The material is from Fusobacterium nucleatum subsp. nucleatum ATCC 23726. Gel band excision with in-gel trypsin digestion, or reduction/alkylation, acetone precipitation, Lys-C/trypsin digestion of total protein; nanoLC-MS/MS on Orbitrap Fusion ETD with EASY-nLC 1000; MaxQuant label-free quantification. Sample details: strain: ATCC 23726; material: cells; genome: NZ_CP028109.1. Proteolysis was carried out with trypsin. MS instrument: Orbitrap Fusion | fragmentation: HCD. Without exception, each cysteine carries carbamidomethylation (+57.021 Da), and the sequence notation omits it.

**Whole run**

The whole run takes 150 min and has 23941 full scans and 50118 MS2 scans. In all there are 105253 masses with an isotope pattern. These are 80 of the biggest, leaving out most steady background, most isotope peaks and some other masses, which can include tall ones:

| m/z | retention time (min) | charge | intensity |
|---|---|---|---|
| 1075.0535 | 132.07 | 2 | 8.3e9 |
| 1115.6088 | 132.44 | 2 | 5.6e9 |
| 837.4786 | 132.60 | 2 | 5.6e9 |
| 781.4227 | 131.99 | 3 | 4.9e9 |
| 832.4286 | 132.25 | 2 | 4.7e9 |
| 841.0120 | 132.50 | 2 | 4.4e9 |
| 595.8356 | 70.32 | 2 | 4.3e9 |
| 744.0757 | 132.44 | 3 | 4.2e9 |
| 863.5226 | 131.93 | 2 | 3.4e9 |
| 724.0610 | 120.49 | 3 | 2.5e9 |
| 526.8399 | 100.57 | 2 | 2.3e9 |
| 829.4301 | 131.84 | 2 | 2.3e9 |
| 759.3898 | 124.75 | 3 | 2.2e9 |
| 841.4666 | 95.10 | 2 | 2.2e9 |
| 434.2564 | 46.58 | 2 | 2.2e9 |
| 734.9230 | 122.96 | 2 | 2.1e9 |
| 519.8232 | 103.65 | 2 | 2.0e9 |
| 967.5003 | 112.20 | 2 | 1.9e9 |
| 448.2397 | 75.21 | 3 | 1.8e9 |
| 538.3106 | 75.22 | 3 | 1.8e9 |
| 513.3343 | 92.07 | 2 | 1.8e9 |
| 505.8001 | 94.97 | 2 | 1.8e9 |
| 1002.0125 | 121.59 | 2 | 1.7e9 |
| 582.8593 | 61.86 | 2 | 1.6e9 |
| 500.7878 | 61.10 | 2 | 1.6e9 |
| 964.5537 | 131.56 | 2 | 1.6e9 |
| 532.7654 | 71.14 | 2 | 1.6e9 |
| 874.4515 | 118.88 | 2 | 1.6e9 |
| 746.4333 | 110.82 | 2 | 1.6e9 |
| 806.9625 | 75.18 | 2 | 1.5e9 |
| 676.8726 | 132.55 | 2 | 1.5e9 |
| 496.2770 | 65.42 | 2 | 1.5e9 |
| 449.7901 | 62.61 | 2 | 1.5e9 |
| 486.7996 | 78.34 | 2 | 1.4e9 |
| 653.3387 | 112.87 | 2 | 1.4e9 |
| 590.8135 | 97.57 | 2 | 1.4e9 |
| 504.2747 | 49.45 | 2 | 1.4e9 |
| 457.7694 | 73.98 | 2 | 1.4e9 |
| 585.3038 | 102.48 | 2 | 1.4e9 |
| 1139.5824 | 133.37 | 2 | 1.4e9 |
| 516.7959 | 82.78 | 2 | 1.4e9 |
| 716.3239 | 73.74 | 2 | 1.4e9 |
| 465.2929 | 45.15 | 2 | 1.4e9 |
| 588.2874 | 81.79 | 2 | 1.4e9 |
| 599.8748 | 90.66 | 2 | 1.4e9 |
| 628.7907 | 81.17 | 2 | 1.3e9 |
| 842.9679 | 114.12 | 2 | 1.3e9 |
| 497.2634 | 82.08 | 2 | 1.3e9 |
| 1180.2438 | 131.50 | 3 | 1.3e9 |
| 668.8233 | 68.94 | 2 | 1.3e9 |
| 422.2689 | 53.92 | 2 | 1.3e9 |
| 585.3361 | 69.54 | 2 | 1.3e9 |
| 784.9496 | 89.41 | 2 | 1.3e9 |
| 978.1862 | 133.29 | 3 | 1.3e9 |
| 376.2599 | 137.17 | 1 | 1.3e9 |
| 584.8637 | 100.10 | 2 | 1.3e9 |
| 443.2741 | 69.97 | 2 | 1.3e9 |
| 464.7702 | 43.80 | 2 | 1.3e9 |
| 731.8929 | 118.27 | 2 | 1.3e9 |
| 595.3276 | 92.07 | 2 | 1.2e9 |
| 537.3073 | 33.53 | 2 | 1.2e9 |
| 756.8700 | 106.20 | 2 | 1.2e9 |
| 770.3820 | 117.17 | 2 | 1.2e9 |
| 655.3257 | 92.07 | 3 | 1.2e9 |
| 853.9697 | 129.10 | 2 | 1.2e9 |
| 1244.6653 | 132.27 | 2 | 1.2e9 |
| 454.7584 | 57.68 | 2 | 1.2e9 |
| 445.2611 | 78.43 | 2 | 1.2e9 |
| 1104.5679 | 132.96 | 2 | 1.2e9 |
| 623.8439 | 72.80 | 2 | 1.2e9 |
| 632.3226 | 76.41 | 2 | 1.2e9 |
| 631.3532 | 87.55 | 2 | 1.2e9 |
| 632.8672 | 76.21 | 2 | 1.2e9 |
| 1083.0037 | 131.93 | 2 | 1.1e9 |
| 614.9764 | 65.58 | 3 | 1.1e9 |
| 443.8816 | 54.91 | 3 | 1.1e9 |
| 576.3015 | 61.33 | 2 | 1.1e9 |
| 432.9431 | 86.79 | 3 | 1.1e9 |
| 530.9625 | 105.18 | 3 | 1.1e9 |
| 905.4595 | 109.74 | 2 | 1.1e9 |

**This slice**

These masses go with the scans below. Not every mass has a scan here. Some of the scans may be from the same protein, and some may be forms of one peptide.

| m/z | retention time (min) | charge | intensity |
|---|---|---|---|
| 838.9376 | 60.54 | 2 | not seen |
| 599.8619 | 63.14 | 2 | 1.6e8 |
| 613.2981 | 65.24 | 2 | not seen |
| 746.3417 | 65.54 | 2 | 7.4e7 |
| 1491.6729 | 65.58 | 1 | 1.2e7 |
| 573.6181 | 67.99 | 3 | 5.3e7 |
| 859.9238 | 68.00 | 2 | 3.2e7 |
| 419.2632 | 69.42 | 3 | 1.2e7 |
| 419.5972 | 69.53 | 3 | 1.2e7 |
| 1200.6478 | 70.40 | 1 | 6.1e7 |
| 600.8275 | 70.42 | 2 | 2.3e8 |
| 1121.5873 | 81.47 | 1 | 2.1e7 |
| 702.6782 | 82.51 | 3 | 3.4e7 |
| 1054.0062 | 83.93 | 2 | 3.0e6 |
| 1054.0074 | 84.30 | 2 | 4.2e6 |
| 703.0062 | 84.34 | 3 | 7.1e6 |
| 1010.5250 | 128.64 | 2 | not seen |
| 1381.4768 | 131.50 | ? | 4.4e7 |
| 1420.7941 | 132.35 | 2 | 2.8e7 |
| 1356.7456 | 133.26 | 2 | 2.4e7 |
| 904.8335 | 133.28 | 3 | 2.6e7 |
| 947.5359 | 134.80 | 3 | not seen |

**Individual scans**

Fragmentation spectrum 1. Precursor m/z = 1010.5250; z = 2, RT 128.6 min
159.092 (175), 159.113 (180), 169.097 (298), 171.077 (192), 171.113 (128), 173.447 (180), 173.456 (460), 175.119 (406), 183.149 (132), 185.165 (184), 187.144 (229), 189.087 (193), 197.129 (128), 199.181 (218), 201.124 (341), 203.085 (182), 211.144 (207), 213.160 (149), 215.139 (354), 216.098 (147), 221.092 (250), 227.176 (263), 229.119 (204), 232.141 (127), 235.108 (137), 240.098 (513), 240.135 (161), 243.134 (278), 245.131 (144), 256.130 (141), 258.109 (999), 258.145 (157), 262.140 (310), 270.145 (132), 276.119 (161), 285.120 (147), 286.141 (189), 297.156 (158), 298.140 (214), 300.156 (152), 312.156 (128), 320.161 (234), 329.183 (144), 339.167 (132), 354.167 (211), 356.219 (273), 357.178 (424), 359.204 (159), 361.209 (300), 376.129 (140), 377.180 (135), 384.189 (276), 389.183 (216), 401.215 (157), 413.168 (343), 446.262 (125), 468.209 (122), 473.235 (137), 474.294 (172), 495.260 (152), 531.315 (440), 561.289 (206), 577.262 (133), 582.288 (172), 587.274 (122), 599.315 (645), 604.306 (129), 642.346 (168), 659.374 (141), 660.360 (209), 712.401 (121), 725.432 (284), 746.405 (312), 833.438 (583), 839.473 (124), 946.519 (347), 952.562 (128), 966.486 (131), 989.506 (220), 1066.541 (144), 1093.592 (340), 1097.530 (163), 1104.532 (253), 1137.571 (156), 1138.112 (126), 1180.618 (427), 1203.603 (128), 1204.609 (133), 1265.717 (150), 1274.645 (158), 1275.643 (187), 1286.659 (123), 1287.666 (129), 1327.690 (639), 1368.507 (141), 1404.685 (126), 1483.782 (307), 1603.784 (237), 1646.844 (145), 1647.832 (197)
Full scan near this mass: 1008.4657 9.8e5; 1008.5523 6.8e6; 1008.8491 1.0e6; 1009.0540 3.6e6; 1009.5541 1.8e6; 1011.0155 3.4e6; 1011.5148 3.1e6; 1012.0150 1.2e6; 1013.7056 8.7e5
Ion assignments: no assignments
Best match: unassigned

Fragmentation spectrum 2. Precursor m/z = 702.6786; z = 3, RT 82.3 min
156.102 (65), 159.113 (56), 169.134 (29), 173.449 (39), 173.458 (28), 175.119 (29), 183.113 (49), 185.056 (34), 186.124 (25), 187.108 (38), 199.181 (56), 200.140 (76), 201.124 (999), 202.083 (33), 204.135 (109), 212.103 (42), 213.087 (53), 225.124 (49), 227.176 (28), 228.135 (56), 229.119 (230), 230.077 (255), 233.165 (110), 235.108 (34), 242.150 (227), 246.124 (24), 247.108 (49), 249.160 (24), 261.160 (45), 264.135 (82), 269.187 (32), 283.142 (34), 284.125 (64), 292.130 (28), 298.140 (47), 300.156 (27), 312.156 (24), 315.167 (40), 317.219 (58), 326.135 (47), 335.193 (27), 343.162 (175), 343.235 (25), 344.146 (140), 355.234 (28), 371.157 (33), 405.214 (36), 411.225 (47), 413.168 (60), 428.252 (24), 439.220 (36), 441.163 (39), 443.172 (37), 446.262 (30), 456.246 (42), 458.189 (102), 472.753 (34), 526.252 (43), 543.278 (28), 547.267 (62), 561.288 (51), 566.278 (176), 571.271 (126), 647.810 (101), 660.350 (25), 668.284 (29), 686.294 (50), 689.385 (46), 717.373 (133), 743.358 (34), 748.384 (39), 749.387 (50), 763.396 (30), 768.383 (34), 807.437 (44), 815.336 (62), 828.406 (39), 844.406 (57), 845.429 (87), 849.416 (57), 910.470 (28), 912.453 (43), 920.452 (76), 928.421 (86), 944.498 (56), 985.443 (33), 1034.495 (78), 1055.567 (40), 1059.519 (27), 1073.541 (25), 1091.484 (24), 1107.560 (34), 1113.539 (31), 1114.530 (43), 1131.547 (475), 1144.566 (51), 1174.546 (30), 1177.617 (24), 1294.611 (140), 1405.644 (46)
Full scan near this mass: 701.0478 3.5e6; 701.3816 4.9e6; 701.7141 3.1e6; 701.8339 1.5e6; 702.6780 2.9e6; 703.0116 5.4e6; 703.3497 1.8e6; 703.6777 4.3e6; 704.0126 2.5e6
Ion assignments: 204.135 is y(2) +GK; 317.219 is y(3) +L; 159.113 is y(3)(2+); 446.262 is y(4) +E; 561.288 is y(5) +D; 689.385 is y(6) +K; 849.416 is y(7) +C; 920.452 is y(8) +A; 1034.495 is y(9) +N; 1131.547 is y(10) +P; 566.278 is y(10)(2+); 1294.611 is y(11) +Y; 647.810 is y(11)(2+); 768.383 is y(13)(2+) +IQ; 229.119 is b(2) +DI; 344.146 is b(3) +D; 458.189 is b(4) +N; 571.271 is b(5) +I; 186.124 is y(2)-H2O; 187.108 is y(2)-NH3; 428.252 is y(4)-H2O; 543.278 is y(5)-H2O; 1113.539 is y(10)-H2O; 1114.530 is y(10)-NH3; 1405.644 is y(12)-NH3; 326.135 is b(3)-H2O; 441.163 is b(4)-NH3; 201.124 is a(2); 199.181 is internal II-CO; 200.140 is internal NI-CO; 202.083 is internal DN-CO; 212.103 is internal PN; 227.176 is internal II; 228.135 is internal NI; 230.077 is internal DN; 242.150 is internal IQ; 264.135 is internal QY-CO; 283.142 is internal PNA; 292.130 is internal QY; 300.156 is internal ELG; 343.162 is internal IDN; 355.234 is internal IIQ; 405.214 is internal IQY; 443.172 is internal PNAC; 456.246 is internal IDNI; 686.294 is internal PNACKD
Best match: DIDNIIQYPNACKDELGK
Confidence: 99%

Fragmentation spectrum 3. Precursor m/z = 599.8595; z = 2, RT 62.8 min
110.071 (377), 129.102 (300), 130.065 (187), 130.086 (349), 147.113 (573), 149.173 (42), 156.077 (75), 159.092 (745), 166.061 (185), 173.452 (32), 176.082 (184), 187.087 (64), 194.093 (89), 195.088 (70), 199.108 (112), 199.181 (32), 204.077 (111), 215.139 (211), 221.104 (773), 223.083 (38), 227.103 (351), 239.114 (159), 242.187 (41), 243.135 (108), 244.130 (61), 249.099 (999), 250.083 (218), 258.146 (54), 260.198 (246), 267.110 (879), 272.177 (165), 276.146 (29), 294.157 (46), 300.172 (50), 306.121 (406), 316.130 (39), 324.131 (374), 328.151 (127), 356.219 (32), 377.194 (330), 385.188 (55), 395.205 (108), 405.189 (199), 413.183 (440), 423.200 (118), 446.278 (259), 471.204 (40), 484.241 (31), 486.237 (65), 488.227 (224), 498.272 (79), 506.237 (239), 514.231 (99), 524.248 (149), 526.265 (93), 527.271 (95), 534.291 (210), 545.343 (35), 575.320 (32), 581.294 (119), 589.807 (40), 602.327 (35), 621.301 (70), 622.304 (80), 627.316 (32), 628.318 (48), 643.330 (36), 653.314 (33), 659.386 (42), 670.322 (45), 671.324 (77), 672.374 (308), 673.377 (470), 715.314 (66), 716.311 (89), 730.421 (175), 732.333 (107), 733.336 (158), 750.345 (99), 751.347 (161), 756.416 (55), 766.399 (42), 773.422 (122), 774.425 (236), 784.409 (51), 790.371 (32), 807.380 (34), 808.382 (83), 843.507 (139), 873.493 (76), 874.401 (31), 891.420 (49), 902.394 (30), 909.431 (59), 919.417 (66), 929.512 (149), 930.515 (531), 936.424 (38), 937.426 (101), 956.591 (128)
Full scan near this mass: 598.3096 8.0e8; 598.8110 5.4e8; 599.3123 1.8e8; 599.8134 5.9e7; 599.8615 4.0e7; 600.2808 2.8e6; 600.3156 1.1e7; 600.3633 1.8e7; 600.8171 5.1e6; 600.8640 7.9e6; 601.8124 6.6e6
Ion assignments: 147.113 is y(1) +K; 545.343 is y(4) +RIE; 659.386 is y(5) +N; 730.421 is y(6) +A; 843.507 is y(7) +L; 956.591 is y(8) +L; 243.135 is b(2) +EI; 356.219 is b(3) +L; 129.102 is y(1)-H2O; 130.086 is y(1)-NH3; 258.146 is y(2)-H2O; 215.139 is a(2)
Best match: EILLANRIEK
Confidence: 90%
Probably mixed in: EHGVTPEWIK (2+), giving 260.198 is y(2); 267.110 is b(2); 324.131 is b(3); 423.200 is b(4); 446.278 is y(3); 524.248 is b(5); 575.320 is y(4); 621.301 is b(6); 672.374 is y(5); 750.345 is b(7); 773.422 is y(6); 929.512 is y(8); 936.424 is b(8)

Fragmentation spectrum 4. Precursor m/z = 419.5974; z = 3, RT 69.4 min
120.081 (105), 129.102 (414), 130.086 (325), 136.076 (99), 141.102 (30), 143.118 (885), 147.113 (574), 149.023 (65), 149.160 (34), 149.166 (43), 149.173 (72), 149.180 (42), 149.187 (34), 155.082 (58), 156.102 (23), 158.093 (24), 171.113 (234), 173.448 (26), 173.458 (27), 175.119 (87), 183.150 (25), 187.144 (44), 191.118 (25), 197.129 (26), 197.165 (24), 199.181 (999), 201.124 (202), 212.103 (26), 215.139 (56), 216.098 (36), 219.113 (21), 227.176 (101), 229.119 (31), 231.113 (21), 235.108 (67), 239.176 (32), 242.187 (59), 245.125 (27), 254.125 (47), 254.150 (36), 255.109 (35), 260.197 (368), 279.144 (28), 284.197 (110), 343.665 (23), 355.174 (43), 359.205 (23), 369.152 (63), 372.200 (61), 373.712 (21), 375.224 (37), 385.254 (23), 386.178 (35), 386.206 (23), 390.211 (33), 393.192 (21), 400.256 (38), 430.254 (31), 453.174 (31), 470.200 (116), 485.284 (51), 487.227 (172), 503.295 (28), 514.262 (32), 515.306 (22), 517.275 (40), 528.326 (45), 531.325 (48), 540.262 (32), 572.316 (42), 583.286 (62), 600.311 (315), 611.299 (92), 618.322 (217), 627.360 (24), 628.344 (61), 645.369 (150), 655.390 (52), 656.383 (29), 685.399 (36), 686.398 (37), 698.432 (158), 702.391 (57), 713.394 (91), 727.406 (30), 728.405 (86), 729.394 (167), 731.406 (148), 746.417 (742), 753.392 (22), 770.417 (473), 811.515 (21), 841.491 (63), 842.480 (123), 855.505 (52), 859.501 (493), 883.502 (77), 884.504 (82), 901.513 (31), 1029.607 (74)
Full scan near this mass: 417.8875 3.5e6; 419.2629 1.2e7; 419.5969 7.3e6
Ion assignments: 147.113 is y(1) +K; 260.197 is y(2) +I; 375.224 is y(3) +D; 531.325 is y(4) +R; 645.369 is y(5) +N; 746.417 is y(6) +T; 373.712 is y(6)(2+); 859.501 is y(7) +I; 430.254 is y(7)(2+); 1029.607 is y(9) +GI; 515.306 is y(9)(2+); 227.176 is b(2) +LI; 284.197 is b(3) +G; 129.102 is y(1)-H2O; 130.086 is y(1)-NH3; 242.187 is y(2)-H2O; 627.360 is y(5)-H2O; 628.344 is y(5)-NH3; 728.405 is y(6)-H2O; 729.394 is y(6)-NH3; 841.491 is y(7)-H2O; 842.480 is y(7)-NH3; 199.181 is a(2); 143.118 is internal IG-CO; 171.113 is internal IG; 187.144 is internal IT-CO; 197.129 is internal IT-H2O; 201.124 is internal DI-CO; 215.139 is internal IT; 216.098 is internal TN; 229.119 is internal DI; 372.200 is internal TNR; 386.178 is internal NRD; 485.284 is internal ITNR; 487.227 is internal TNRD
Best match: LIGIITNRDIK as its M+1 isotope
Confidence: 99%

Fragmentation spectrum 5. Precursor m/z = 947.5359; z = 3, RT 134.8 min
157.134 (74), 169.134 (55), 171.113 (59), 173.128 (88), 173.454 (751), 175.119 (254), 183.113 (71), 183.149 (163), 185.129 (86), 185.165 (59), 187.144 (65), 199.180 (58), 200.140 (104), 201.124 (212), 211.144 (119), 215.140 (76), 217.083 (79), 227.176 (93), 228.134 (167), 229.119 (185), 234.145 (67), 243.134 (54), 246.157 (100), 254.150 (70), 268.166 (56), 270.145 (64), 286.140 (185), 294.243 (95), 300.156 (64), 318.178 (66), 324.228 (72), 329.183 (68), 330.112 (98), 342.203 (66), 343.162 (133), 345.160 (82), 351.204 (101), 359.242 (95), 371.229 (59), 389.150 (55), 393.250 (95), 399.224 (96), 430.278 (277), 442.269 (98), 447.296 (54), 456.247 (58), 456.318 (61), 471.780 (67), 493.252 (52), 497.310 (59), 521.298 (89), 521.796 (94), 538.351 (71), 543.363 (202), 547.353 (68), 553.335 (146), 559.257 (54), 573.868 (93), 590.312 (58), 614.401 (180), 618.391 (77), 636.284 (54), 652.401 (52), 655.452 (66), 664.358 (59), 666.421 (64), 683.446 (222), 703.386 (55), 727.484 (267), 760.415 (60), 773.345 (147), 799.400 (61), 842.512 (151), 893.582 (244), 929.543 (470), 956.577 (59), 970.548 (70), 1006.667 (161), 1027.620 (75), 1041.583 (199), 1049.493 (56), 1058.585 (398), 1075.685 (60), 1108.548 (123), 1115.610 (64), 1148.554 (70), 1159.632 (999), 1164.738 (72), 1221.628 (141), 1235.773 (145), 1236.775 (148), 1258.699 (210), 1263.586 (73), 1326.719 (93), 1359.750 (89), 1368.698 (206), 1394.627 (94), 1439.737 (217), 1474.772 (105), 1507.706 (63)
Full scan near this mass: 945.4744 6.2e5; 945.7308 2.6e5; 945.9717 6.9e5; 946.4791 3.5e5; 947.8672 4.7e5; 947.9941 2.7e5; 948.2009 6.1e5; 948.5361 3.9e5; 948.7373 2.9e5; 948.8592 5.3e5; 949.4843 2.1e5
Ion assignments: 175.119 is y(1) +R; 246.157 is y(2) +A; 359.242 is y(3) +L; 430.278 is y(4) +A; 543.363 is y(5) +I; 614.401 is y(6) +A; 727.484 is y(7) +L; 842.512 is y(8) +D; 929.543 is y(9) +S; 1058.585 is y(10) +E; 1159.632 is y(11) +T; 1258.699 is y(12) +V; 1359.750 is y(13) +T; 1474.772 is y(14) +D; 456.318 is b(4); 683.446 is b(6) +NL; 893.582 is b(8) +PI; 447.296 is b(8)(2+); 1006.667 is b(9) +L; 547.353 is b(10)(2+) +S; 1164.738 is b(11) +A; 1235.773 is b(12) +A; 618.391 is b(12)(2+); 553.335 is b(5)-NH3; 666.421 is b(6)-NH3; 1075.685 is b(10)-H2O; 538.351 is b(10)-H2O(2+); 573.868 is b(11)-H2O(2+); 655.452 is a(6); 157.134 is internal LA-CO; 173.128 is internal LS-CO; 183.113 is internal LS-H2O; 183.149 is internal LP-CO; 185.129 is internal LA; 187.144 is internal IT-CO; 199.180 is internal IL-CO; 200.140 is internal LN-CO; 201.124 is internal LS; 211.144 is internal LP; 215.140 is internal IT; 217.083 is internal DT; 227.176 is internal IL; 228.134 is internal LN; 229.119 is internal DL; 300.156 is internal DLA; 324.228 is internal LPI; 329.183 is internal TLN; 389.150 is internal AAMD; 442.269 is internal ITLN; 1236.775 is b(12) isotope
Best match: KITLNLPILSAAMDTVTESDLAIALAR
Confidence: 99%
Probably mixed in: LGANHPIGPLALGDLIGLDVCLAIMDVLYHETGDSK (4+), giving 171.113 is b(2); 234.145 is y(2); 493.252 is b(5); 636.284 is y(6); 703.386 is b(7); 760.415 is b(8); 773.345 is y(7); 970.548 is b(10); 1041.583 is b(11); 1049.493 is y(9); 1148.554 is y(10); 1263.586 is y(11); 1326.719 is b(14); 1394.627 is y(12); 1507.706 is y(13)

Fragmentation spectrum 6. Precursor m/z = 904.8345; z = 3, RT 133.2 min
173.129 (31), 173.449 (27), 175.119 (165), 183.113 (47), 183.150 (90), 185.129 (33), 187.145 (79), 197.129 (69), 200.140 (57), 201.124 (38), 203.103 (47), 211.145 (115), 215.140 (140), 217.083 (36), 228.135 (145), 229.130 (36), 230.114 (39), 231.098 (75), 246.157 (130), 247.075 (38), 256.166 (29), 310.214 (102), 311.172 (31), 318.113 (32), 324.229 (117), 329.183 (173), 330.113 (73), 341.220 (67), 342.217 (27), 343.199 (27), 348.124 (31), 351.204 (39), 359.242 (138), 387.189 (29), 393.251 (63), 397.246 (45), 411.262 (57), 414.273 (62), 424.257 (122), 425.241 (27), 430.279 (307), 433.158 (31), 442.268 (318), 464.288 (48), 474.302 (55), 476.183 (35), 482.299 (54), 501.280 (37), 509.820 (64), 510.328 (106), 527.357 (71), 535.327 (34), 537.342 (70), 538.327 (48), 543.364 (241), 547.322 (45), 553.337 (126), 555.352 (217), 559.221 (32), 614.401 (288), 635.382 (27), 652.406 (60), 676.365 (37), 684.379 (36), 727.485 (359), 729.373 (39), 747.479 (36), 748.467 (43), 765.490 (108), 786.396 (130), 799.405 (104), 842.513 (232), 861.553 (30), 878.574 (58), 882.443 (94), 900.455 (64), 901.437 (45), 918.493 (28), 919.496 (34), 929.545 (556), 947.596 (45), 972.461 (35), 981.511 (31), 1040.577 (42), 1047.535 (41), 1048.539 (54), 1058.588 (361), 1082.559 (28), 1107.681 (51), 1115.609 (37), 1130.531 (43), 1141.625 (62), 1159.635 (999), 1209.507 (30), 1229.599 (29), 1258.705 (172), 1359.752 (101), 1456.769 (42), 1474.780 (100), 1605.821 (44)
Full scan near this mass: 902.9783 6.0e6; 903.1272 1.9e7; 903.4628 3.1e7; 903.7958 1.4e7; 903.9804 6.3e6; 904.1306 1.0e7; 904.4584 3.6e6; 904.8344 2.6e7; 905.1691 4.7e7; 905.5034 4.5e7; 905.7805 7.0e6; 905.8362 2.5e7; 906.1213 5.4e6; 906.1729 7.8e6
Against scan 5, this peptide measures about 128.10 Da lighter. The peaks in common include scan 5's y(7), y(8), y(9), y(10), y(11), y(12), y(13) and y(14). Moved by the same mass: scan 5's b(6) to 555.352 (b(5) here), b(8) to 765.490 (b(7) here), b(9) to 878.574 (b(8) here), b(12) to 1107.681 (b(11) here).
Ion assignments: 175.119 is y(1) +R; 246.157 is y(2) +A; 359.242 is y(3) +L; 430.279 is y(4) +A; 543.364 is y(5) +I; 614.401 is y(6) +A; 727.485 is y(7) +L; 842.513 is y(8) +D; 929.545 is y(9) +S; 1058.588 is y(10) +E; 1159.635 is y(11) +T; 1258.705 is y(12) +V; 1359.752 is y(13) +T; 1474.780 is y(14) +D; 1605.821 is y(15) +M; 215.140 is b(2) +IT; 442.268 is b(4) +LN; 555.352 is b(5) +L; 652.406 is b(6) +P; 765.490 is b(7) +I; 878.574 is b(8) +L; 1107.681 is b(11) +SAA; 229.130 is y(2)-NH3; 342.217 is y(3)-NH3; 1040.577 is y(10)-H2O; 1141.625 is y(11)-H2O; 1456.769 is y(14)-H2O; 729.373 is y(14)-NH3(2+); 197.129 is b(2)-H2O; 310.214 is b(3)-H2O; 424.257 is b(4)-H2O; 425.241 is b(4)-NH3; 537.342 is b(5)-H2O; 538.327 is b(5)-NH3; 635.382 is b(6)-NH3; 747.479 is b(7)-H2O; 748.467 is b(7)-NH3; 861.553 is b(8)-NH3; 947.596 is b(9)-H2O; 187.145 is a(2); 414.273 is a(4); 527.357 is a(5); 173.129 is internal LS-CO; 183.113 is internal LS-H2O; 183.150 is internal LP-CO; 185.129 is internal LA; 200.140 is internal LN-CO; 201.124 is internal LS; 203.103 is internal TE-CO; 211.145 is internal LP; 217.083 is internal DT; 228.135 is internal LN; 230.114 is internal SAA; 231.098 is internal TE; 247.075 is internal MD; 256.166 is internal AIA; 311.172 is internal TLN-H2O; 318.113 is internal AMD; 324.229 is internal LPI; 329.183 is internal TLN; 330.113 is internal MDT-H2O; 341.220 is internal LNL; 343.199 is internal LSAA; 348.124 is internal MDT; 387.189 is internal SDLA; 411.262 is internal PILS; 433.158 is internal TESD; 482.299 is internal PILSA; 553.337 is internal PILSAA
Best match: ITLNLPILSAAMDTVTESDLAIALAR
Confidence: 99%

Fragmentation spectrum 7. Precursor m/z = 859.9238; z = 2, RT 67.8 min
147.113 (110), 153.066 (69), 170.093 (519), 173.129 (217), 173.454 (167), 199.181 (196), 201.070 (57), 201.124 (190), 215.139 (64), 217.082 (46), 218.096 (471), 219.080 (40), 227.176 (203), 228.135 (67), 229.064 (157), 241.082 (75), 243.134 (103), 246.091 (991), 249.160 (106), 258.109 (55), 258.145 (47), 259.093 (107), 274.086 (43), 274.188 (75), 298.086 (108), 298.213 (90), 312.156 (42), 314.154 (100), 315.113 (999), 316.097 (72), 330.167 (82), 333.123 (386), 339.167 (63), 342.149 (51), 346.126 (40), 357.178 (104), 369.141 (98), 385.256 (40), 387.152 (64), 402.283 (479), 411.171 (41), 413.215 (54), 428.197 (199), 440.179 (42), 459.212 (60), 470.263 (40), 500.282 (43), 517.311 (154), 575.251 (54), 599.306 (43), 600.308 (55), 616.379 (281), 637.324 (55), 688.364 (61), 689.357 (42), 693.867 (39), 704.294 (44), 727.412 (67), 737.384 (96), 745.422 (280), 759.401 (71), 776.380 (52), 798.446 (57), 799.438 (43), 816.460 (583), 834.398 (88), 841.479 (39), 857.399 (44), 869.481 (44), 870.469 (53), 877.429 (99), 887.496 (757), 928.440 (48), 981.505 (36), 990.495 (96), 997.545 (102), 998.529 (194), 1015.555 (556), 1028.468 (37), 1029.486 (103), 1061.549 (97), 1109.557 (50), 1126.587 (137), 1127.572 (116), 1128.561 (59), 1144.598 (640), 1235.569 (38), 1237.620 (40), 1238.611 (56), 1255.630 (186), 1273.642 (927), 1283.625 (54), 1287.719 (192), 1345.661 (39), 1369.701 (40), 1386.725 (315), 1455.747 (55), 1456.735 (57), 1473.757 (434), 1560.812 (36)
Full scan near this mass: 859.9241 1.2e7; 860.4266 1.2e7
Ion assignments: 147.113 is y(1) +K; 402.283 is y(3) +RV; 517.311 is y(4) +D; 616.379 is y(5) +V; 745.422 is y(6) +E; 816.460 is y(7) +A; 887.496 is y(8) +A; 1015.555 is y(9) +Q; 1144.598 is y(10) +E; 1273.642 is y(11) +E; 637.324 is y(11)(2+); 1386.725 is y(12) +I; 693.867 is y(12)(2+); 1473.757 is y(13) +S; 737.384 is y(13)(2+); 246.091 is b(2) +NM; 333.123 is b(3) +S; 575.251 is b(5) +IE; 704.294 is b(6) +E; 385.256 is y(3)-NH3; 500.282 is y(4)-NH3; 727.412 is y(6)-H2O; 798.446 is y(7)-H2O; 799.438 is y(7)-NH3; 869.481 is y(8)-H2O; 870.469 is y(8)-NH3; 997.545 is y(9)-H2O; 998.529 is y(9)-NH3; 1126.587 is y(10)-H2O; 1127.572 is y(10)-NH3; 1255.630 is y(11)-H2O; 1369.701 is y(12)-NH3; 1455.747 is y(13)-H2O; 1456.735 is y(13)-NH3; 229.064 is b(2)-NH3; 315.113 is b(3)-H2O; 316.097 is b(3)-NH3; 428.197 is b(4)-H2O; 218.096 is a(2); 173.129 is internal SI-CO; 201.070 is internal MS-H2O; 201.124 is internal SI; 215.139 is internal IE-CO; 219.080 is internal MS; 241.082 is internal EE-H2O; 243.134 is internal IE; 258.109 is internal EQ; 259.093 is internal EE; 312.156 is internal SIE-H2O; 330.167 is internal SIE; 369.141 is internal EEQ-H2O; 387.152 is internal EEQ; 459.212 is internal SIEE
Best match: NMSIEEQAAEVDRVK
Confidence: 99%

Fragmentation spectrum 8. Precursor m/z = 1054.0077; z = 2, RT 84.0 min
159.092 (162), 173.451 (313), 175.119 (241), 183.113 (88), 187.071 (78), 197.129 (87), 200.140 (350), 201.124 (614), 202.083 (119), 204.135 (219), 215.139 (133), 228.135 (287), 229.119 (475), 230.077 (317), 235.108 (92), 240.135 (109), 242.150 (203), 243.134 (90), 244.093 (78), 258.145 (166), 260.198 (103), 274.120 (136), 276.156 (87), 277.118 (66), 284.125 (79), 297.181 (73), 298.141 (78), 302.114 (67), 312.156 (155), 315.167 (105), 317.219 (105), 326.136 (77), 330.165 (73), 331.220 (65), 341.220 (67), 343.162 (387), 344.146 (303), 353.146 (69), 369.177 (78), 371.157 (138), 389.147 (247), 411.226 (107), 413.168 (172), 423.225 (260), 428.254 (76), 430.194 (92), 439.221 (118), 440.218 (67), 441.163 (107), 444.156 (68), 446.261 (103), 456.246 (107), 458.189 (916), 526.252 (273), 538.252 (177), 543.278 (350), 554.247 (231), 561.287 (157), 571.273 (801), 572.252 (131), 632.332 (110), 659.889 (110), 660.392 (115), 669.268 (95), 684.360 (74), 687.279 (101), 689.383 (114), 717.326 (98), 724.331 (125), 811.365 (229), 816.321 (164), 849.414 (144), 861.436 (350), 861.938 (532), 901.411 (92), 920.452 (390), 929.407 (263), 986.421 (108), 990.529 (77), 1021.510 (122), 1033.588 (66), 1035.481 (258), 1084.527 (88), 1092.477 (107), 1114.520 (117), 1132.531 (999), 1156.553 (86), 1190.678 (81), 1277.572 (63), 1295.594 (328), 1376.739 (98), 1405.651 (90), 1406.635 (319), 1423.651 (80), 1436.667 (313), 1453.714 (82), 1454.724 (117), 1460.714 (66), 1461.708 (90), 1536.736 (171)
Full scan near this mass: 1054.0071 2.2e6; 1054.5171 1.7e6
Relative to scan 2, this peptide measures about 0.99 Da heavier. Shared peaks include that scan's b(5), y(2), y(3), y(4), y(5), y(6), y(7) and y(8). Shifted by that mass: that scan's y(9) to 1035.481, y(10) to 1132.531, y(11) to 1295.594.
Ion assignments: 204.135 is y(2) +GK; 317.219 is y(3) +L; 446.261 is y(4) +E; 561.287 is y(5) +D; 689.383 is y(6) +K; 849.414 is y(7) +C; 920.452 is y(8) +A; 1035.481 is y(9) +N[Deamidated]; 1132.531 is y(10) +P; 1295.594 is y(11) +Y; 1423.651 is y(12) +Q; 1536.736 is y(13) +I; 229.119 is b(2) +DI; 344.146 is b(3) +D; 458.189 is b(4) +N; 571.273 is b(5) +I; 684.360 is b(6) +I; 428.254 is y(4)-H2O; 543.278 is y(5)-H2O; 1114.520 is y(10)-H2O; 1405.651 is y(12)-H2O; 1406.635 is y(12)-NH3; 326.136 is b(3)-H2O; 441.163 is b(4)-NH3; 554.247 is b(5)-NH3; 201.124 is a(2); 430.194 is a(4); 187.071 is internal N[Deamidated]A; 200.140 is internal NI-CO; 202.083 is internal DN-CO; 215.139 is internal EL-CO; 228.135 is internal NI; 230.077 is internal DN; 242.150 is internal IQ; 243.134 is internal EL; 284.125 is internal PN[Deamidated]A; 341.220 is internal NII; 343.162 is internal IDN; 444.156 is internal PN[Deamidated]AC; 456.246 is internal IDNI; 572.252 is internal PN[Deamidated]ACK; 687.279 is internal PN[Deamidated]ACKD
Best match: DIDNIIQYPN[Deamidated]ACKDELGK
Confidence: 99%

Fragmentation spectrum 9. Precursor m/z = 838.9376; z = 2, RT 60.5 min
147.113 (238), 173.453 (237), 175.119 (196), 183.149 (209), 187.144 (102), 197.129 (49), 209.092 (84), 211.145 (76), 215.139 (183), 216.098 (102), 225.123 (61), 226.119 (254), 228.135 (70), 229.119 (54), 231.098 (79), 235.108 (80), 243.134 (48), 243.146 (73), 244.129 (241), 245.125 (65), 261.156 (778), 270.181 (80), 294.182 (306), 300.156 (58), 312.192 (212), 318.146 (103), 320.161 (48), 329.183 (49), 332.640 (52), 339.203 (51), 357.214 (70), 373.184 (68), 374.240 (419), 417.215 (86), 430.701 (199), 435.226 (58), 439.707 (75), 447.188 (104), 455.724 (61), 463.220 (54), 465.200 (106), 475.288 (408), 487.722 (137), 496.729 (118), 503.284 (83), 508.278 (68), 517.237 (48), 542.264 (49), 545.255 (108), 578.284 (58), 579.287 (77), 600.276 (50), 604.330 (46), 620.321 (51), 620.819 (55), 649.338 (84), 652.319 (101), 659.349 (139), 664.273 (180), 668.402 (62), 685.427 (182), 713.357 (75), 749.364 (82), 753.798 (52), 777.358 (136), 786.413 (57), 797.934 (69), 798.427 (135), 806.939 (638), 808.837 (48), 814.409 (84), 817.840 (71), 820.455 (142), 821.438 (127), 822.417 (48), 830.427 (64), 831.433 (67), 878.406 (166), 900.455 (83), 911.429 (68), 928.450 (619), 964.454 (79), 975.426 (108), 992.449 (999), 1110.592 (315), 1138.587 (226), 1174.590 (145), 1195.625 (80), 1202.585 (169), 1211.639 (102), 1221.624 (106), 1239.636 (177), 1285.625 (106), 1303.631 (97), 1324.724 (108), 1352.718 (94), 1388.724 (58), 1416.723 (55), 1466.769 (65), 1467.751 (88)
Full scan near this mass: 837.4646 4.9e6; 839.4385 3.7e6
Ion assignments: 147.113 is y(1) +K; 261.156 is y(2) +N; 374.240 is y(3) +L; 475.288 is y(4) +T; 685.427 is y(6) +PI; 373.184 is b(3) +RSE; 517.237 is b(5) +SG; 664.273 is b(6) +M[Oxidation]; 777.358 is b(7) +I; 878.406 is b(8) +T; 439.707 is b(8)(2+); 992.449 is b(9) +N; 496.729 is b(9)(2+); 545.255 is b(10)(2+) +P; 1202.585 is b(11) +I; 1303.631 is b(12) +T; 652.319 is b(12)(2+); 1416.723 is b(13) +L; 243.146 is y(2)-H2O; 244.129 is y(2)-NH3; 357.214 is y(3)-NH3; 668.402 is y(6)-NH3; 600.276 is b(6)-CH4SO; 713.357 is b(7)-CH4SO; 814.409 is b(8)-CH4SO; 430.701 is b(8)-H2O(2+); 928.450 is b(9)-CH4SO; 975.426 is b(9)-NH3; 487.722 is b(9)-H2O(2+); 1138.587 is b(11)-CH4SO; 1239.636 is b(12)-CH4SO; 1285.625 is b(12)-H2O; 1352.718 is b(13)-CH4SO; 1466.769 is b(14)-CH4SO; 749.364 is a(7); 964.454 is a(9); 1174.590 is a(11); 1388.724 is a(13); 806.939 is p-CH4SO(2+); 830.427 is p-NH3(2+); 294.182 is internal PIT-H2O; 312.192 is internal PIT; 329.183 is internal ITN
Best match: RSESGM[Oxidation]ITNPITLNK
Confidence: 99%

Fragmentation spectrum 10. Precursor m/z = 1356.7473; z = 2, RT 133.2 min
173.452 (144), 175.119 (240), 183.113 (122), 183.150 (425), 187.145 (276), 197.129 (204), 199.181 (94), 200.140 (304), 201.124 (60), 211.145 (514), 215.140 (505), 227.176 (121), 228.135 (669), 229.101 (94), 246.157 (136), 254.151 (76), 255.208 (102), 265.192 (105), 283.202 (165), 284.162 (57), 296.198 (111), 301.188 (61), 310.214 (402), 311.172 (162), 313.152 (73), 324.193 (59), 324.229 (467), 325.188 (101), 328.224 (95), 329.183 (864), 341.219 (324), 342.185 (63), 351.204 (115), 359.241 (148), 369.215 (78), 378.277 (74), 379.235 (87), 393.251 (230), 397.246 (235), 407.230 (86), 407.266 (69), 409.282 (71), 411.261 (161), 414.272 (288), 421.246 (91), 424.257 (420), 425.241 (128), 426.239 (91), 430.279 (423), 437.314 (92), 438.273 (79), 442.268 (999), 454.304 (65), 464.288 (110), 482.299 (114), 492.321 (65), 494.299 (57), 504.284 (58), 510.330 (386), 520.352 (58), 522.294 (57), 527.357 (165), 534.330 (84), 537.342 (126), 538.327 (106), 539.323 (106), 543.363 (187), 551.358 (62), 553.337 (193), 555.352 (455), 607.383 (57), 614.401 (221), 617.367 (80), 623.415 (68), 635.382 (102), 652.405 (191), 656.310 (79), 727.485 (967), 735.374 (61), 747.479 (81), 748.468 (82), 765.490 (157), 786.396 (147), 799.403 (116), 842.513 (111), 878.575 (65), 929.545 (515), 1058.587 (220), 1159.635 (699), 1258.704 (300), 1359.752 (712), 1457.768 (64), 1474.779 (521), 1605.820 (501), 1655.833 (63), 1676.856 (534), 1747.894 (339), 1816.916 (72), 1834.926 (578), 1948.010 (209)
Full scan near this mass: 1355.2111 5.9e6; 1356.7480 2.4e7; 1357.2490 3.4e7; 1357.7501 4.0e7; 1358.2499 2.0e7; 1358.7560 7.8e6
Same neutral mass as scan 6, in a different charge state and at about the same time. Shared peaks include that scan's y(8), y(9), y(10), y(11), y(12), y(13), y(14) and y(15).
Ion assignments: 175.119 is y(1) +R; 246.157 is y(2) +A; 359.241 is y(3) +L; 430.279 is y(4) +A; 543.363 is y(5) +I; 614.401 is y(6) +A; 727.485 is y(7) +L; 842.513 is y(8) +D; 929.545 is y(9) +S; 1058.587 is y(10) +E; 1159.635 is y(11) +T; 1258.704 is y(12) +V; 1359.752 is y(13) +T; 1474.779 is y(14) +D; 1605.820 is y(15) +M; 1676.856 is y(16) +A; 1747.894 is y(17) +A; 1834.926 is y(18) +S; 1948.010 is y(19) +L; 215.140 is b(2) +IT; 328.224 is b(3) +L; 442.268 is b(4) +N; 555.352 is b(5) +L; 652.405 is b(6) +P; 765.490 is b(7) +I; 878.575 is b(8) +L; 1816.916 is y(18)-H2O; 197.129 is b(2)-H2O; 310.214 is b(3)-H2O; 424.257 is b(4)-H2O; 425.241 is b(4)-NH3; 537.342 is b(5)-H2O; 538.327 is b(5)-NH3; 635.382 is b(6)-NH3; 747.479 is b(7)-H2O; 748.468 is b(7)-NH3; 187.145 is a(2); 414.272 is a(4); 527.357 is a(5); 183.113 is internal LS-H2O; 183.150 is internal LP-CO; 199.181 is internal IL-CO; 200.140 is internal LN-CO; 201.124 is internal LS; 211.145 is internal LP; 227.176 is internal IL; 228.135 is internal LN; 311.172 is internal TLN-H2O; 324.229 is internal LPI; 325.188 is internal NLP; 329.183 is internal TLN; 341.219 is internal LNL; 411.261 is internal PILS; 437.314 is internal LPIL; 438.273 is internal LNLP; 482.299 is internal PILSA; 553.337 is internal PILSAA
Best match: ITLNLPILSAAMDTVTESDLAIALAR
Confidence: 99%

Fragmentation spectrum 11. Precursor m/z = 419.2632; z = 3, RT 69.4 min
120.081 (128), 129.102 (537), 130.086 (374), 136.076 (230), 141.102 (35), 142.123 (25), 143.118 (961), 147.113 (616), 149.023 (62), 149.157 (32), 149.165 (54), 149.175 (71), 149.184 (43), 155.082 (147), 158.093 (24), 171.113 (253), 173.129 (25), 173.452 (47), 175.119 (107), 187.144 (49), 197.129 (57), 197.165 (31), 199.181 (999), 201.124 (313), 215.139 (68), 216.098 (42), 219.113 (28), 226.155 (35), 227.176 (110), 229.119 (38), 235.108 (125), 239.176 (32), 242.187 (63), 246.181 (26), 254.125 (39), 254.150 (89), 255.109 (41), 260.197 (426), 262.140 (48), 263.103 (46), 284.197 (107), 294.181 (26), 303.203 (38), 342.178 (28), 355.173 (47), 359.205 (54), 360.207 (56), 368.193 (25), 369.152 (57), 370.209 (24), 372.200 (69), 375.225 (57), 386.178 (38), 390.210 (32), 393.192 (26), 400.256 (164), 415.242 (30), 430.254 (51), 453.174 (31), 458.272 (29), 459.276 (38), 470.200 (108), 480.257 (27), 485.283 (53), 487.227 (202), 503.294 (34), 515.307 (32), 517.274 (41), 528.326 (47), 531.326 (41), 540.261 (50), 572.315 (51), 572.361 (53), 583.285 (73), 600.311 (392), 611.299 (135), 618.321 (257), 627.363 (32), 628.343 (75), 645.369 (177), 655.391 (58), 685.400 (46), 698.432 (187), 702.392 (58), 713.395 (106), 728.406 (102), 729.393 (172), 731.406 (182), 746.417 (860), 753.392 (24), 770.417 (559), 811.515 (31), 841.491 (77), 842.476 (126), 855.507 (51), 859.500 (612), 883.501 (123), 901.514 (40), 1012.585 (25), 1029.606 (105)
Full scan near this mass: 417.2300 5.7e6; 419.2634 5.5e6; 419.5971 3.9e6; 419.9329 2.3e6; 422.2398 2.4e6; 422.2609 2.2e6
Ion assignments: 147.113 is y(1) +K; 260.197 is y(2) +I; 375.225 is y(3) +D; 531.326 is y(4) +R; 645.369 is y(5) +N; 746.417 is y(6) +T; 859.500 is y(7) +I; 430.254 is y(7)(2+); 1029.606 is y(9) +GI; 515.307 is y(9)(2+); 227.176 is b(2) +LI; 284.197 is b(3) +G; 129.102 is y(1)-H2O; 130.086 is y(1)-NH3; 242.187 is y(2)-H2O; 627.363 is y(5)-H2O; 628.343 is y(5)-NH3; 728.406 is y(6)-H2O; 729.393 is y(6)-NH3; 841.491 is y(7)-H2O; 842.476 is y(7)-NH3; 1012.585 is y(9)-NH3; 199.181 is a(2); 143.118 is internal IG-CO; 171.113 is internal IG; 187.144 is internal IT-CO; 197.129 is internal IT-H2O; 201.124 is internal DI-CO; 215.139 is internal IT; 216.098 is internal TN; 229.119 is internal DI; 372.200 is internal TNR; 386.178 is internal NRD; 485.283 is internal ITNR; 487.227 is internal TNRD
Best match: LIGIITNRDIK
Confidence: 99%

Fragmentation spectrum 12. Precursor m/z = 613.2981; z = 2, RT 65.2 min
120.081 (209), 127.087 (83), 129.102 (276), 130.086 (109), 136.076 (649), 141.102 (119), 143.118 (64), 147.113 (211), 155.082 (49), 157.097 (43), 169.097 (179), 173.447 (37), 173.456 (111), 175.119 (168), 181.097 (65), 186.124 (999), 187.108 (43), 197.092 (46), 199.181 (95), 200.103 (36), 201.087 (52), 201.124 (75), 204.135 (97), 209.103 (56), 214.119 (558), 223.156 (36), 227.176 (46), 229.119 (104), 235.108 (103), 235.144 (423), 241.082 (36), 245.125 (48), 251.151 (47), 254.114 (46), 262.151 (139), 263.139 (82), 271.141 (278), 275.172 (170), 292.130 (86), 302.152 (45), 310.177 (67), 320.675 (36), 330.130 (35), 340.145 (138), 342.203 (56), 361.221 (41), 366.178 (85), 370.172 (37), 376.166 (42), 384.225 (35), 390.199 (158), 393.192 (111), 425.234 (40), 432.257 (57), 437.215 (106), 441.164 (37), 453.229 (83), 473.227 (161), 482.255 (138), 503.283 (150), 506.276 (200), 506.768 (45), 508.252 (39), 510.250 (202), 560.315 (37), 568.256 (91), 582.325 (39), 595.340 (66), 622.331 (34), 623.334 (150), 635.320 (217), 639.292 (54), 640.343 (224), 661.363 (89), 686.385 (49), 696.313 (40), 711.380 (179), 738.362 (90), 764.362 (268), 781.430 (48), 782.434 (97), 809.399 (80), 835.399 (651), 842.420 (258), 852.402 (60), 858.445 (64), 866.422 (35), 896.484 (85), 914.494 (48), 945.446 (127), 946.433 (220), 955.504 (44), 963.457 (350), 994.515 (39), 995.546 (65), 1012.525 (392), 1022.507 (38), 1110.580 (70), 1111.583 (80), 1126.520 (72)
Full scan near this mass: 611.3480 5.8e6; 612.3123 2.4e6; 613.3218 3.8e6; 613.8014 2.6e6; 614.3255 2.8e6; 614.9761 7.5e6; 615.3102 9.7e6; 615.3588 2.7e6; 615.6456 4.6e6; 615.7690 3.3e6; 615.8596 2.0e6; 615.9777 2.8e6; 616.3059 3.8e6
Ion assignments: 175.119 is y(1) +R; 262.151 is y(2) +S; 393.192 is y(3) +M; 506.276 is y(4) +L; 635.320 is y(5) +E; 764.362 is y(6) +E; 835.399 is y(7) +A; 963.457 is y(8) +Q; 1126.520 is y(9) +Y; 263.139 is b(2) +VY; 376.166 is y(3)-NH3; 945.446 is y(8)-H2O; 473.227 is y(8)-H2O(2+); 946.433 is b(8)-H2O; 235.144 is a(2); 330.130 is internal AEE; 136.076 is Imm-Y
Best match: VYQAEELMSR
Confidence: 99%

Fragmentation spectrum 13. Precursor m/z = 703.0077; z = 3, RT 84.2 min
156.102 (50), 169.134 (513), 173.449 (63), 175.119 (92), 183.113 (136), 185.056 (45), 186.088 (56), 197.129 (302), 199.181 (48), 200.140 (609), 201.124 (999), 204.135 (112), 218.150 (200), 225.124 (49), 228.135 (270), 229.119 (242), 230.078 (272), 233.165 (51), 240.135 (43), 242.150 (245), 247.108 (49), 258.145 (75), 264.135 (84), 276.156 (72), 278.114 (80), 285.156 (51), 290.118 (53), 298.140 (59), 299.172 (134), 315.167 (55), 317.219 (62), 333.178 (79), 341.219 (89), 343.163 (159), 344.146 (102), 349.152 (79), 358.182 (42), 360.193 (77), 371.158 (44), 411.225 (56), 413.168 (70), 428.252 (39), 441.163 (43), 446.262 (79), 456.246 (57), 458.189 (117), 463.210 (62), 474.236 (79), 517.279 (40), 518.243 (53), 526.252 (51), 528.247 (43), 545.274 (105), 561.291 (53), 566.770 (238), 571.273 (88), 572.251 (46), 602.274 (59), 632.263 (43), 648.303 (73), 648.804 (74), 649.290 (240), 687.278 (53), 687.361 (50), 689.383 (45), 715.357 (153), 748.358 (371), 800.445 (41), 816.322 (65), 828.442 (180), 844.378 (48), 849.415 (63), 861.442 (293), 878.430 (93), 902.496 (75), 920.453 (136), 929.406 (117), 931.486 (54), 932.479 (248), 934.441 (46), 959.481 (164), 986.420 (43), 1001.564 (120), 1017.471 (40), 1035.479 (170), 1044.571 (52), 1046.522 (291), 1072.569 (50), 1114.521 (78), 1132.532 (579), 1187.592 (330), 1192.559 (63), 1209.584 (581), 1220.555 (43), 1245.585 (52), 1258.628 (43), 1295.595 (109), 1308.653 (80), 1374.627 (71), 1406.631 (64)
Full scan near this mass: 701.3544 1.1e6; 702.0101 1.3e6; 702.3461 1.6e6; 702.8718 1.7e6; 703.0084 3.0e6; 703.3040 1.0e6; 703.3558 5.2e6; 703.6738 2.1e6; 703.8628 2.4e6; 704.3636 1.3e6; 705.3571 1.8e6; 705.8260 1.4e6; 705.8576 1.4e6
The same neutral mass as scan 8, at another charge and at about the same time. The peaks in common include that scan's y(4), y(5), y(6), y(7), y(8), y(9), y(10) and y(11).
Ion assignments: 204.135 is y(2) +GK; 317.219 is y(3) +L; 446.262 is y(4) +E; 561.291 is y(5) +D; 689.383 is y(6) +K; 849.415 is y(7) +C; 920.453 is y(8) +A; 1035.479 is y(9) +N[Deamidated]; 518.243 is y(9)(2+); 1132.532 is y(10) +P; 566.770 is y(10)(2+); 1295.595 is y(11) +Y; 648.303 is y(11)(2+); 229.119 is b(2) +DI; 344.146 is b(3) +D; 458.189 is b(4) +N; 571.273 is b(5) +I; 428.252 is y(4)-H2O; 1017.471 is y(9)-H2O; 1114.521 is y(10)-H2O; 1406.631 is y(12)-NH3; 441.163 is b(4)-NH3; 201.124 is a(2); 341.219 is internal NII; 343.163 is internal IDN; 456.246 is internal IDNI; 572.251 is internal PN[Deamidated]ACK; 687.278 is internal PN[Deamidated]ACKD; 648.804 is y(11)(2+) isotope
Best match: DIDNIIQYPN[Deamidated]ACKDELGK
Confidence: 99%

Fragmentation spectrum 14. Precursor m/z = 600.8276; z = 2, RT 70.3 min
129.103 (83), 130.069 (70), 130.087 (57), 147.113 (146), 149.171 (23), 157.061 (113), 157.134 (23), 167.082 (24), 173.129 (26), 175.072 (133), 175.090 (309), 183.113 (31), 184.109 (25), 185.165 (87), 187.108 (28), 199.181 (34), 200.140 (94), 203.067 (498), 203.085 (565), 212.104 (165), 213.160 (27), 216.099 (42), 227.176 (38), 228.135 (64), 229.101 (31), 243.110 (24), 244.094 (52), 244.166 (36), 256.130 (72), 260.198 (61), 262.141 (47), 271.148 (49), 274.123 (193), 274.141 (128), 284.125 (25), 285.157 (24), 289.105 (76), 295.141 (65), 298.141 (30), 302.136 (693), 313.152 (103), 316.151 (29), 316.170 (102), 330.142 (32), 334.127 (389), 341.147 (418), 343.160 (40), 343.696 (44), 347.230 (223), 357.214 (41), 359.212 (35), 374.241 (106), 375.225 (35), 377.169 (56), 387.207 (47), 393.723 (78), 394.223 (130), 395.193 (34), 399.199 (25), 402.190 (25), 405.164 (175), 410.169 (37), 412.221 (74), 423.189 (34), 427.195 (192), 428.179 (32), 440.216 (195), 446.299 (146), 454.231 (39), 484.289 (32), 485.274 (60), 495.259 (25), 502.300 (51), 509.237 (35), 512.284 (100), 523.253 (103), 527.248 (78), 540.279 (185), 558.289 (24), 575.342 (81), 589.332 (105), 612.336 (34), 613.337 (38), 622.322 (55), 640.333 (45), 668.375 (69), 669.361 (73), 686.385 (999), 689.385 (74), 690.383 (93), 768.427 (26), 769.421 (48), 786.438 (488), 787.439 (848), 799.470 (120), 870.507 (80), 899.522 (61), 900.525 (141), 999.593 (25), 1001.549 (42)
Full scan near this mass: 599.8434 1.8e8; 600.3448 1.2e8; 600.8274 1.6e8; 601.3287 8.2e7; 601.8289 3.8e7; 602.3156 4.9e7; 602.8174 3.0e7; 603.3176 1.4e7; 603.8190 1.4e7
Ion assignments: 147.113 is y(1) +K; 260.198 is y(2) +L; 347.230 is y(3) +S; 446.299 is y(4) +V; 575.342 is y(5) +E; 689.385 is y(6) +N; 786.438 is y(7) +P; 393.723 is y(7)(2+); 899.522 is y(8) +L; 203.067 is b(2) +SD; 302.136 is b(3) +V; 129.103 is y(1)-H2O; 130.087 is y(1)-NH3; 768.427 is y(7)-H2O; 284.125 is b(3)-H2O; 175.072 is a(2); 274.141 is a(3); 298.141 is internal EVS-H2O; 316.151 is internal EVS; 341.147 is internal PNE; 343.160 is internal NEV; 440.216 is internal PNEV; 454.231 is internal LPNE; 527.248 is internal PNEVS; 640.333 is internal PNEVSL
Best match: SDVLPNEVSLK
Confidence: 99%

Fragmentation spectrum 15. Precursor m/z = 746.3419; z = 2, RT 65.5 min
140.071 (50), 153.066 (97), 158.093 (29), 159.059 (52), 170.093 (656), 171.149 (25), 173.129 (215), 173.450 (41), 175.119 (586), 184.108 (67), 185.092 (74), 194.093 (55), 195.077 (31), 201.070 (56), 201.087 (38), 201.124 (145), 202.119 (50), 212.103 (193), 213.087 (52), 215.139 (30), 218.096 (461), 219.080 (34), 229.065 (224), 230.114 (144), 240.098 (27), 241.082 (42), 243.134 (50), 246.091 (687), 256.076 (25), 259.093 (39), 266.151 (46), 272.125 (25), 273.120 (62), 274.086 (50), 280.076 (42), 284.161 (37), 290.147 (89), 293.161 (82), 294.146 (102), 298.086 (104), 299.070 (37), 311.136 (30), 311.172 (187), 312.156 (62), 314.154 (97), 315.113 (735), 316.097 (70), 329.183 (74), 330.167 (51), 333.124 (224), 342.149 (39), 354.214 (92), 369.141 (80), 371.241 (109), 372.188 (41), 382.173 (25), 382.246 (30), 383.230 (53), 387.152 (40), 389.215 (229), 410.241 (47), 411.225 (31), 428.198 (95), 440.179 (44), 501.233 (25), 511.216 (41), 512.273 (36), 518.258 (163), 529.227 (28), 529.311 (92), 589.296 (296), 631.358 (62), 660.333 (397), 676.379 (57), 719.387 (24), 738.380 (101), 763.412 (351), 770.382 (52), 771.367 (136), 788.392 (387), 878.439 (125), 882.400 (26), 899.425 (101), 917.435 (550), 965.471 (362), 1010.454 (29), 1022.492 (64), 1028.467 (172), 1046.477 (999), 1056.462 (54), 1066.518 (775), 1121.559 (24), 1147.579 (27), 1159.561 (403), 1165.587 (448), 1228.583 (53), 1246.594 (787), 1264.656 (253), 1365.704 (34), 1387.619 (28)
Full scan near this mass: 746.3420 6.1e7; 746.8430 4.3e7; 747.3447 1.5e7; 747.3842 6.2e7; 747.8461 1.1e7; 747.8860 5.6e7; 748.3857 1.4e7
Relative to scan 7, the neutral mass is about 227.16 Da lighter. Shared peaks include scan 7's b(2) and b(3). Moved by the same mass: that scan's y(3) to 175.119 (y(1) here), y(4) to 290.147 (y(2) here), y(5) to 389.215 (y(3) here), y(6) to 518.258 (y(4) here), y(7) to 589.296 (y(5) here).
Ion assignments: 175.119 is y(1) +R; 290.147 is y(2) +D; 389.215 is y(3) +V; 518.258 is y(4) +E; 589.296 is y(5) +A; 660.333 is y(6) +A; 788.392 is y(7) +Q; 917.435 is y(8) +E; 1046.477 is y(9) +E; 1159.561 is y(10) +I; 1246.594 is y(11) +S; 246.091 is b(2) +NM; 333.124 is b(3) +S; 158.093 is y(1)-NH3; 273.120 is y(2)-NH3; 372.188 is y(3)-NH3; 501.233 is y(4)-NH3; 770.382 is y(7)-H2O; 771.367 is y(7)-NH3; 899.425 is y(8)-H2O; 1028.467 is y(9)-H2O; 1228.583 is y(11)-H2O; 229.065 is b(2)-NH3; 315.113 is b(3)-H2O; 316.097 is b(3)-NH3; 428.198 is b(4)-H2O; 218.096 is a(2); 173.129 is internal SI-CO; 201.070 is internal MS-H2O; 201.087 is internal AE; 201.124 is internal SI; 215.139 is internal IE-CO; 219.080 is internal MS; 241.082 is internal EE-H2O; 243.134 is internal IE; 259.093 is internal EE; 272.125 is internal AAE; 312.156 is internal SIE-H2O; 330.167 is internal SIE; 369.141 is internal EEQ-H2O; 387.152 is internal EEQ
Best match: NMSIEEQAAEVDR
Confidence: 99%

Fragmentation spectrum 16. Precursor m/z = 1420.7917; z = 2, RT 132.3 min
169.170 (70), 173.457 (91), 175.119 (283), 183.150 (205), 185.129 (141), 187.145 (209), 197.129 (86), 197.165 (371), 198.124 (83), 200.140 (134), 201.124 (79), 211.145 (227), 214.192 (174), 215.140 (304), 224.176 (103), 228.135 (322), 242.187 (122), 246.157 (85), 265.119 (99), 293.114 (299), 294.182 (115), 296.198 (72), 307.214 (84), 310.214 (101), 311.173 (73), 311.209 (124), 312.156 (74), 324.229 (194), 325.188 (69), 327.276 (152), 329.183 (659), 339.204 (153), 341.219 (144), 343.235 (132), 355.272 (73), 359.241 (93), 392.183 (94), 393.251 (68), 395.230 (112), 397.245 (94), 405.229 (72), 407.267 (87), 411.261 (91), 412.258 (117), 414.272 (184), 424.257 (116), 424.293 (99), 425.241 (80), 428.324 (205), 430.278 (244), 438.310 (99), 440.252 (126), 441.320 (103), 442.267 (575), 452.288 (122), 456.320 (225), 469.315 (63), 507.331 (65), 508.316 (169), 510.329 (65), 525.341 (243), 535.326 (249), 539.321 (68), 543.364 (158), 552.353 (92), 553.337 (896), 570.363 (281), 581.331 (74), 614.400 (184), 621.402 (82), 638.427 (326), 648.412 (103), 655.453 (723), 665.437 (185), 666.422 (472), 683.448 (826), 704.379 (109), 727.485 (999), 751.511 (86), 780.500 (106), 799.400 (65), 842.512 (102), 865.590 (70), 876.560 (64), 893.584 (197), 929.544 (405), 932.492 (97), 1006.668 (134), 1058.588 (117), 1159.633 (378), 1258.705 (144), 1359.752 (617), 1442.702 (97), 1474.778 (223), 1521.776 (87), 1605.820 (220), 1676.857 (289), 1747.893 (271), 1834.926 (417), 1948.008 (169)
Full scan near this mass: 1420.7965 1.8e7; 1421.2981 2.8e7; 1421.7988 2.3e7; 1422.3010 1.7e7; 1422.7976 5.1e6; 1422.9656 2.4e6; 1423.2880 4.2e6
The same neutral mass as scan 5, at another charge, but 2 min earlier. The peaks in common include scan 5's y(7), y(8), y(9), y(10), y(11), y(12), y(13) and y(14).
Ion assignments: 175.119 is y(1) +R; 246.157 is y(2) +A; 359.241 is y(3) +L; 430.278 is y(4) +A; 543.364 is y(5) +I; 614.400 is y(6) +A; 727.485 is y(7) +L; 842.512 is y(8) +D; 929.544 is y(9) +S; 1058.588 is y(10) +E; 1159.633 is y(11) +T; 1258.705 is y(12) +V; 1359.752 is y(13) +T; 1474.778 is y(14) +D; 1605.820 is y(15) +M; 1676.857 is y(16) +A; 1747.893 is y(17) +A; 1834.926 is y(18) +S; 1948.008 is y(19) +L; 242.187 is b(2) +KI; 343.235 is b(3) +T; 456.320 is b(4) +L; 570.363 is b(5) +N; 683.448 is b(6) +L; 780.500 is b(7) +P; 893.584 is b(8) +I; 1006.668 is b(9) +L; 224.176 is b(2)-H2O; 438.310 is b(4)-H2O; 552.353 is b(5)-H2O; 553.337 is b(5)-NH3; 665.437 is b(6)-H2O; 666.422 is b(6)-NH3; 876.560 is b(8)-NH3; 214.192 is a(2); 428.324 is a(4); 655.453 is a(6); 865.590 is a(8); 183.150 is internal LP-CO; 185.129 is internal LA; 187.145 is internal IT-CO; 197.129 is internal IT-H2O; 200.140 is internal LN-CO; 201.124 is internal LS; 211.145 is internal LP; 215.140 is internal IT; 228.135 is internal LN; 311.173 is internal TLN-H2O; 324.229 is internal LPI; 325.188 is internal NLP; 329.183 is internal TLN; 341.219 is internal LNL; 411.261 is internal PILS; 442.267 is internal ITLN
Best match: KITLNLPILSAAMDTVTESDLAIALAR
Confidence: 99%

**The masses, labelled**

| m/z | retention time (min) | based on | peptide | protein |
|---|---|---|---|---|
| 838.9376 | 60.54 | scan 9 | RSESGM[Oxidation]ITNPITLNK | guaB |
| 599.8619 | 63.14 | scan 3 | EILLANRIEK | guaB |
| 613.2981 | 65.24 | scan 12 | VYQAEELMSR | guaB |
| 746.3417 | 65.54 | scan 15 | NMSIEEQAAEVDR | guaB |
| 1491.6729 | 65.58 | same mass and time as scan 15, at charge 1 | NMSIEEQAAEVDR | guaB |
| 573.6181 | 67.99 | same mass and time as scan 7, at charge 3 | NMSIEEQAAEVDRVK | guaB |
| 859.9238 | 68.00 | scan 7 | NMSIEEQAAEVDRVK | guaB |
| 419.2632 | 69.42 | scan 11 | LIGIITNRDIK | guaB |
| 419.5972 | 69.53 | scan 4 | LIGIITNRDIK as its M+1 isotope | guaB |
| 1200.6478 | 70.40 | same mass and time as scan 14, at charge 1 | SDVLPNEVSLK | guaB |
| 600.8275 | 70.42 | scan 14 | SDVLPNEVSLK | guaB |
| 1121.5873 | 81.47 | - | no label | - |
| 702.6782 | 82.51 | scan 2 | DIDNIIQYPNACKDELGK | guaB |
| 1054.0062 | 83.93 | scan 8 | DIDNIIQYPN[Deamidated]ACKDELGK | guaB |
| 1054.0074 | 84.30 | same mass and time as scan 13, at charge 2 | DIDNIIQYPN[Deamidated]ACKDELGK | guaB |
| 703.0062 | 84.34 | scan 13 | DIDNIIQYPN[Deamidated]ACKDELGK | guaB |
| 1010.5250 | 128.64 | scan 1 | no label | - |
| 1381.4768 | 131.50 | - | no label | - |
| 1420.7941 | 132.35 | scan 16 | KITLNLPILSAAMDTVTESDLAIALAR | guaB |
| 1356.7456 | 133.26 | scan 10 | ITLNLPILSAAMDTVTESDLAIALAR | guaB |
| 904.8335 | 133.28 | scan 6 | ITLNLPILSAAMDTVTESDLAIALAR | guaB |
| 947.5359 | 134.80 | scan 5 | KITLNLPILSAAMDTVTESDLAIALAR | guaB |

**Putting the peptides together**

- Scans 2, 3, 4, 5, 6, 7, 8, 9, 10, 11, 12, 13, 14, 15 and 16: 10 peptides of Inosine-5'-monophosphate dehydrogenase (guaB, D5RBF8). These scans cover residues 22-32, 38-64, 74-103, 107-116, 131-141, 173-182 and 200-217 of its 487 residues.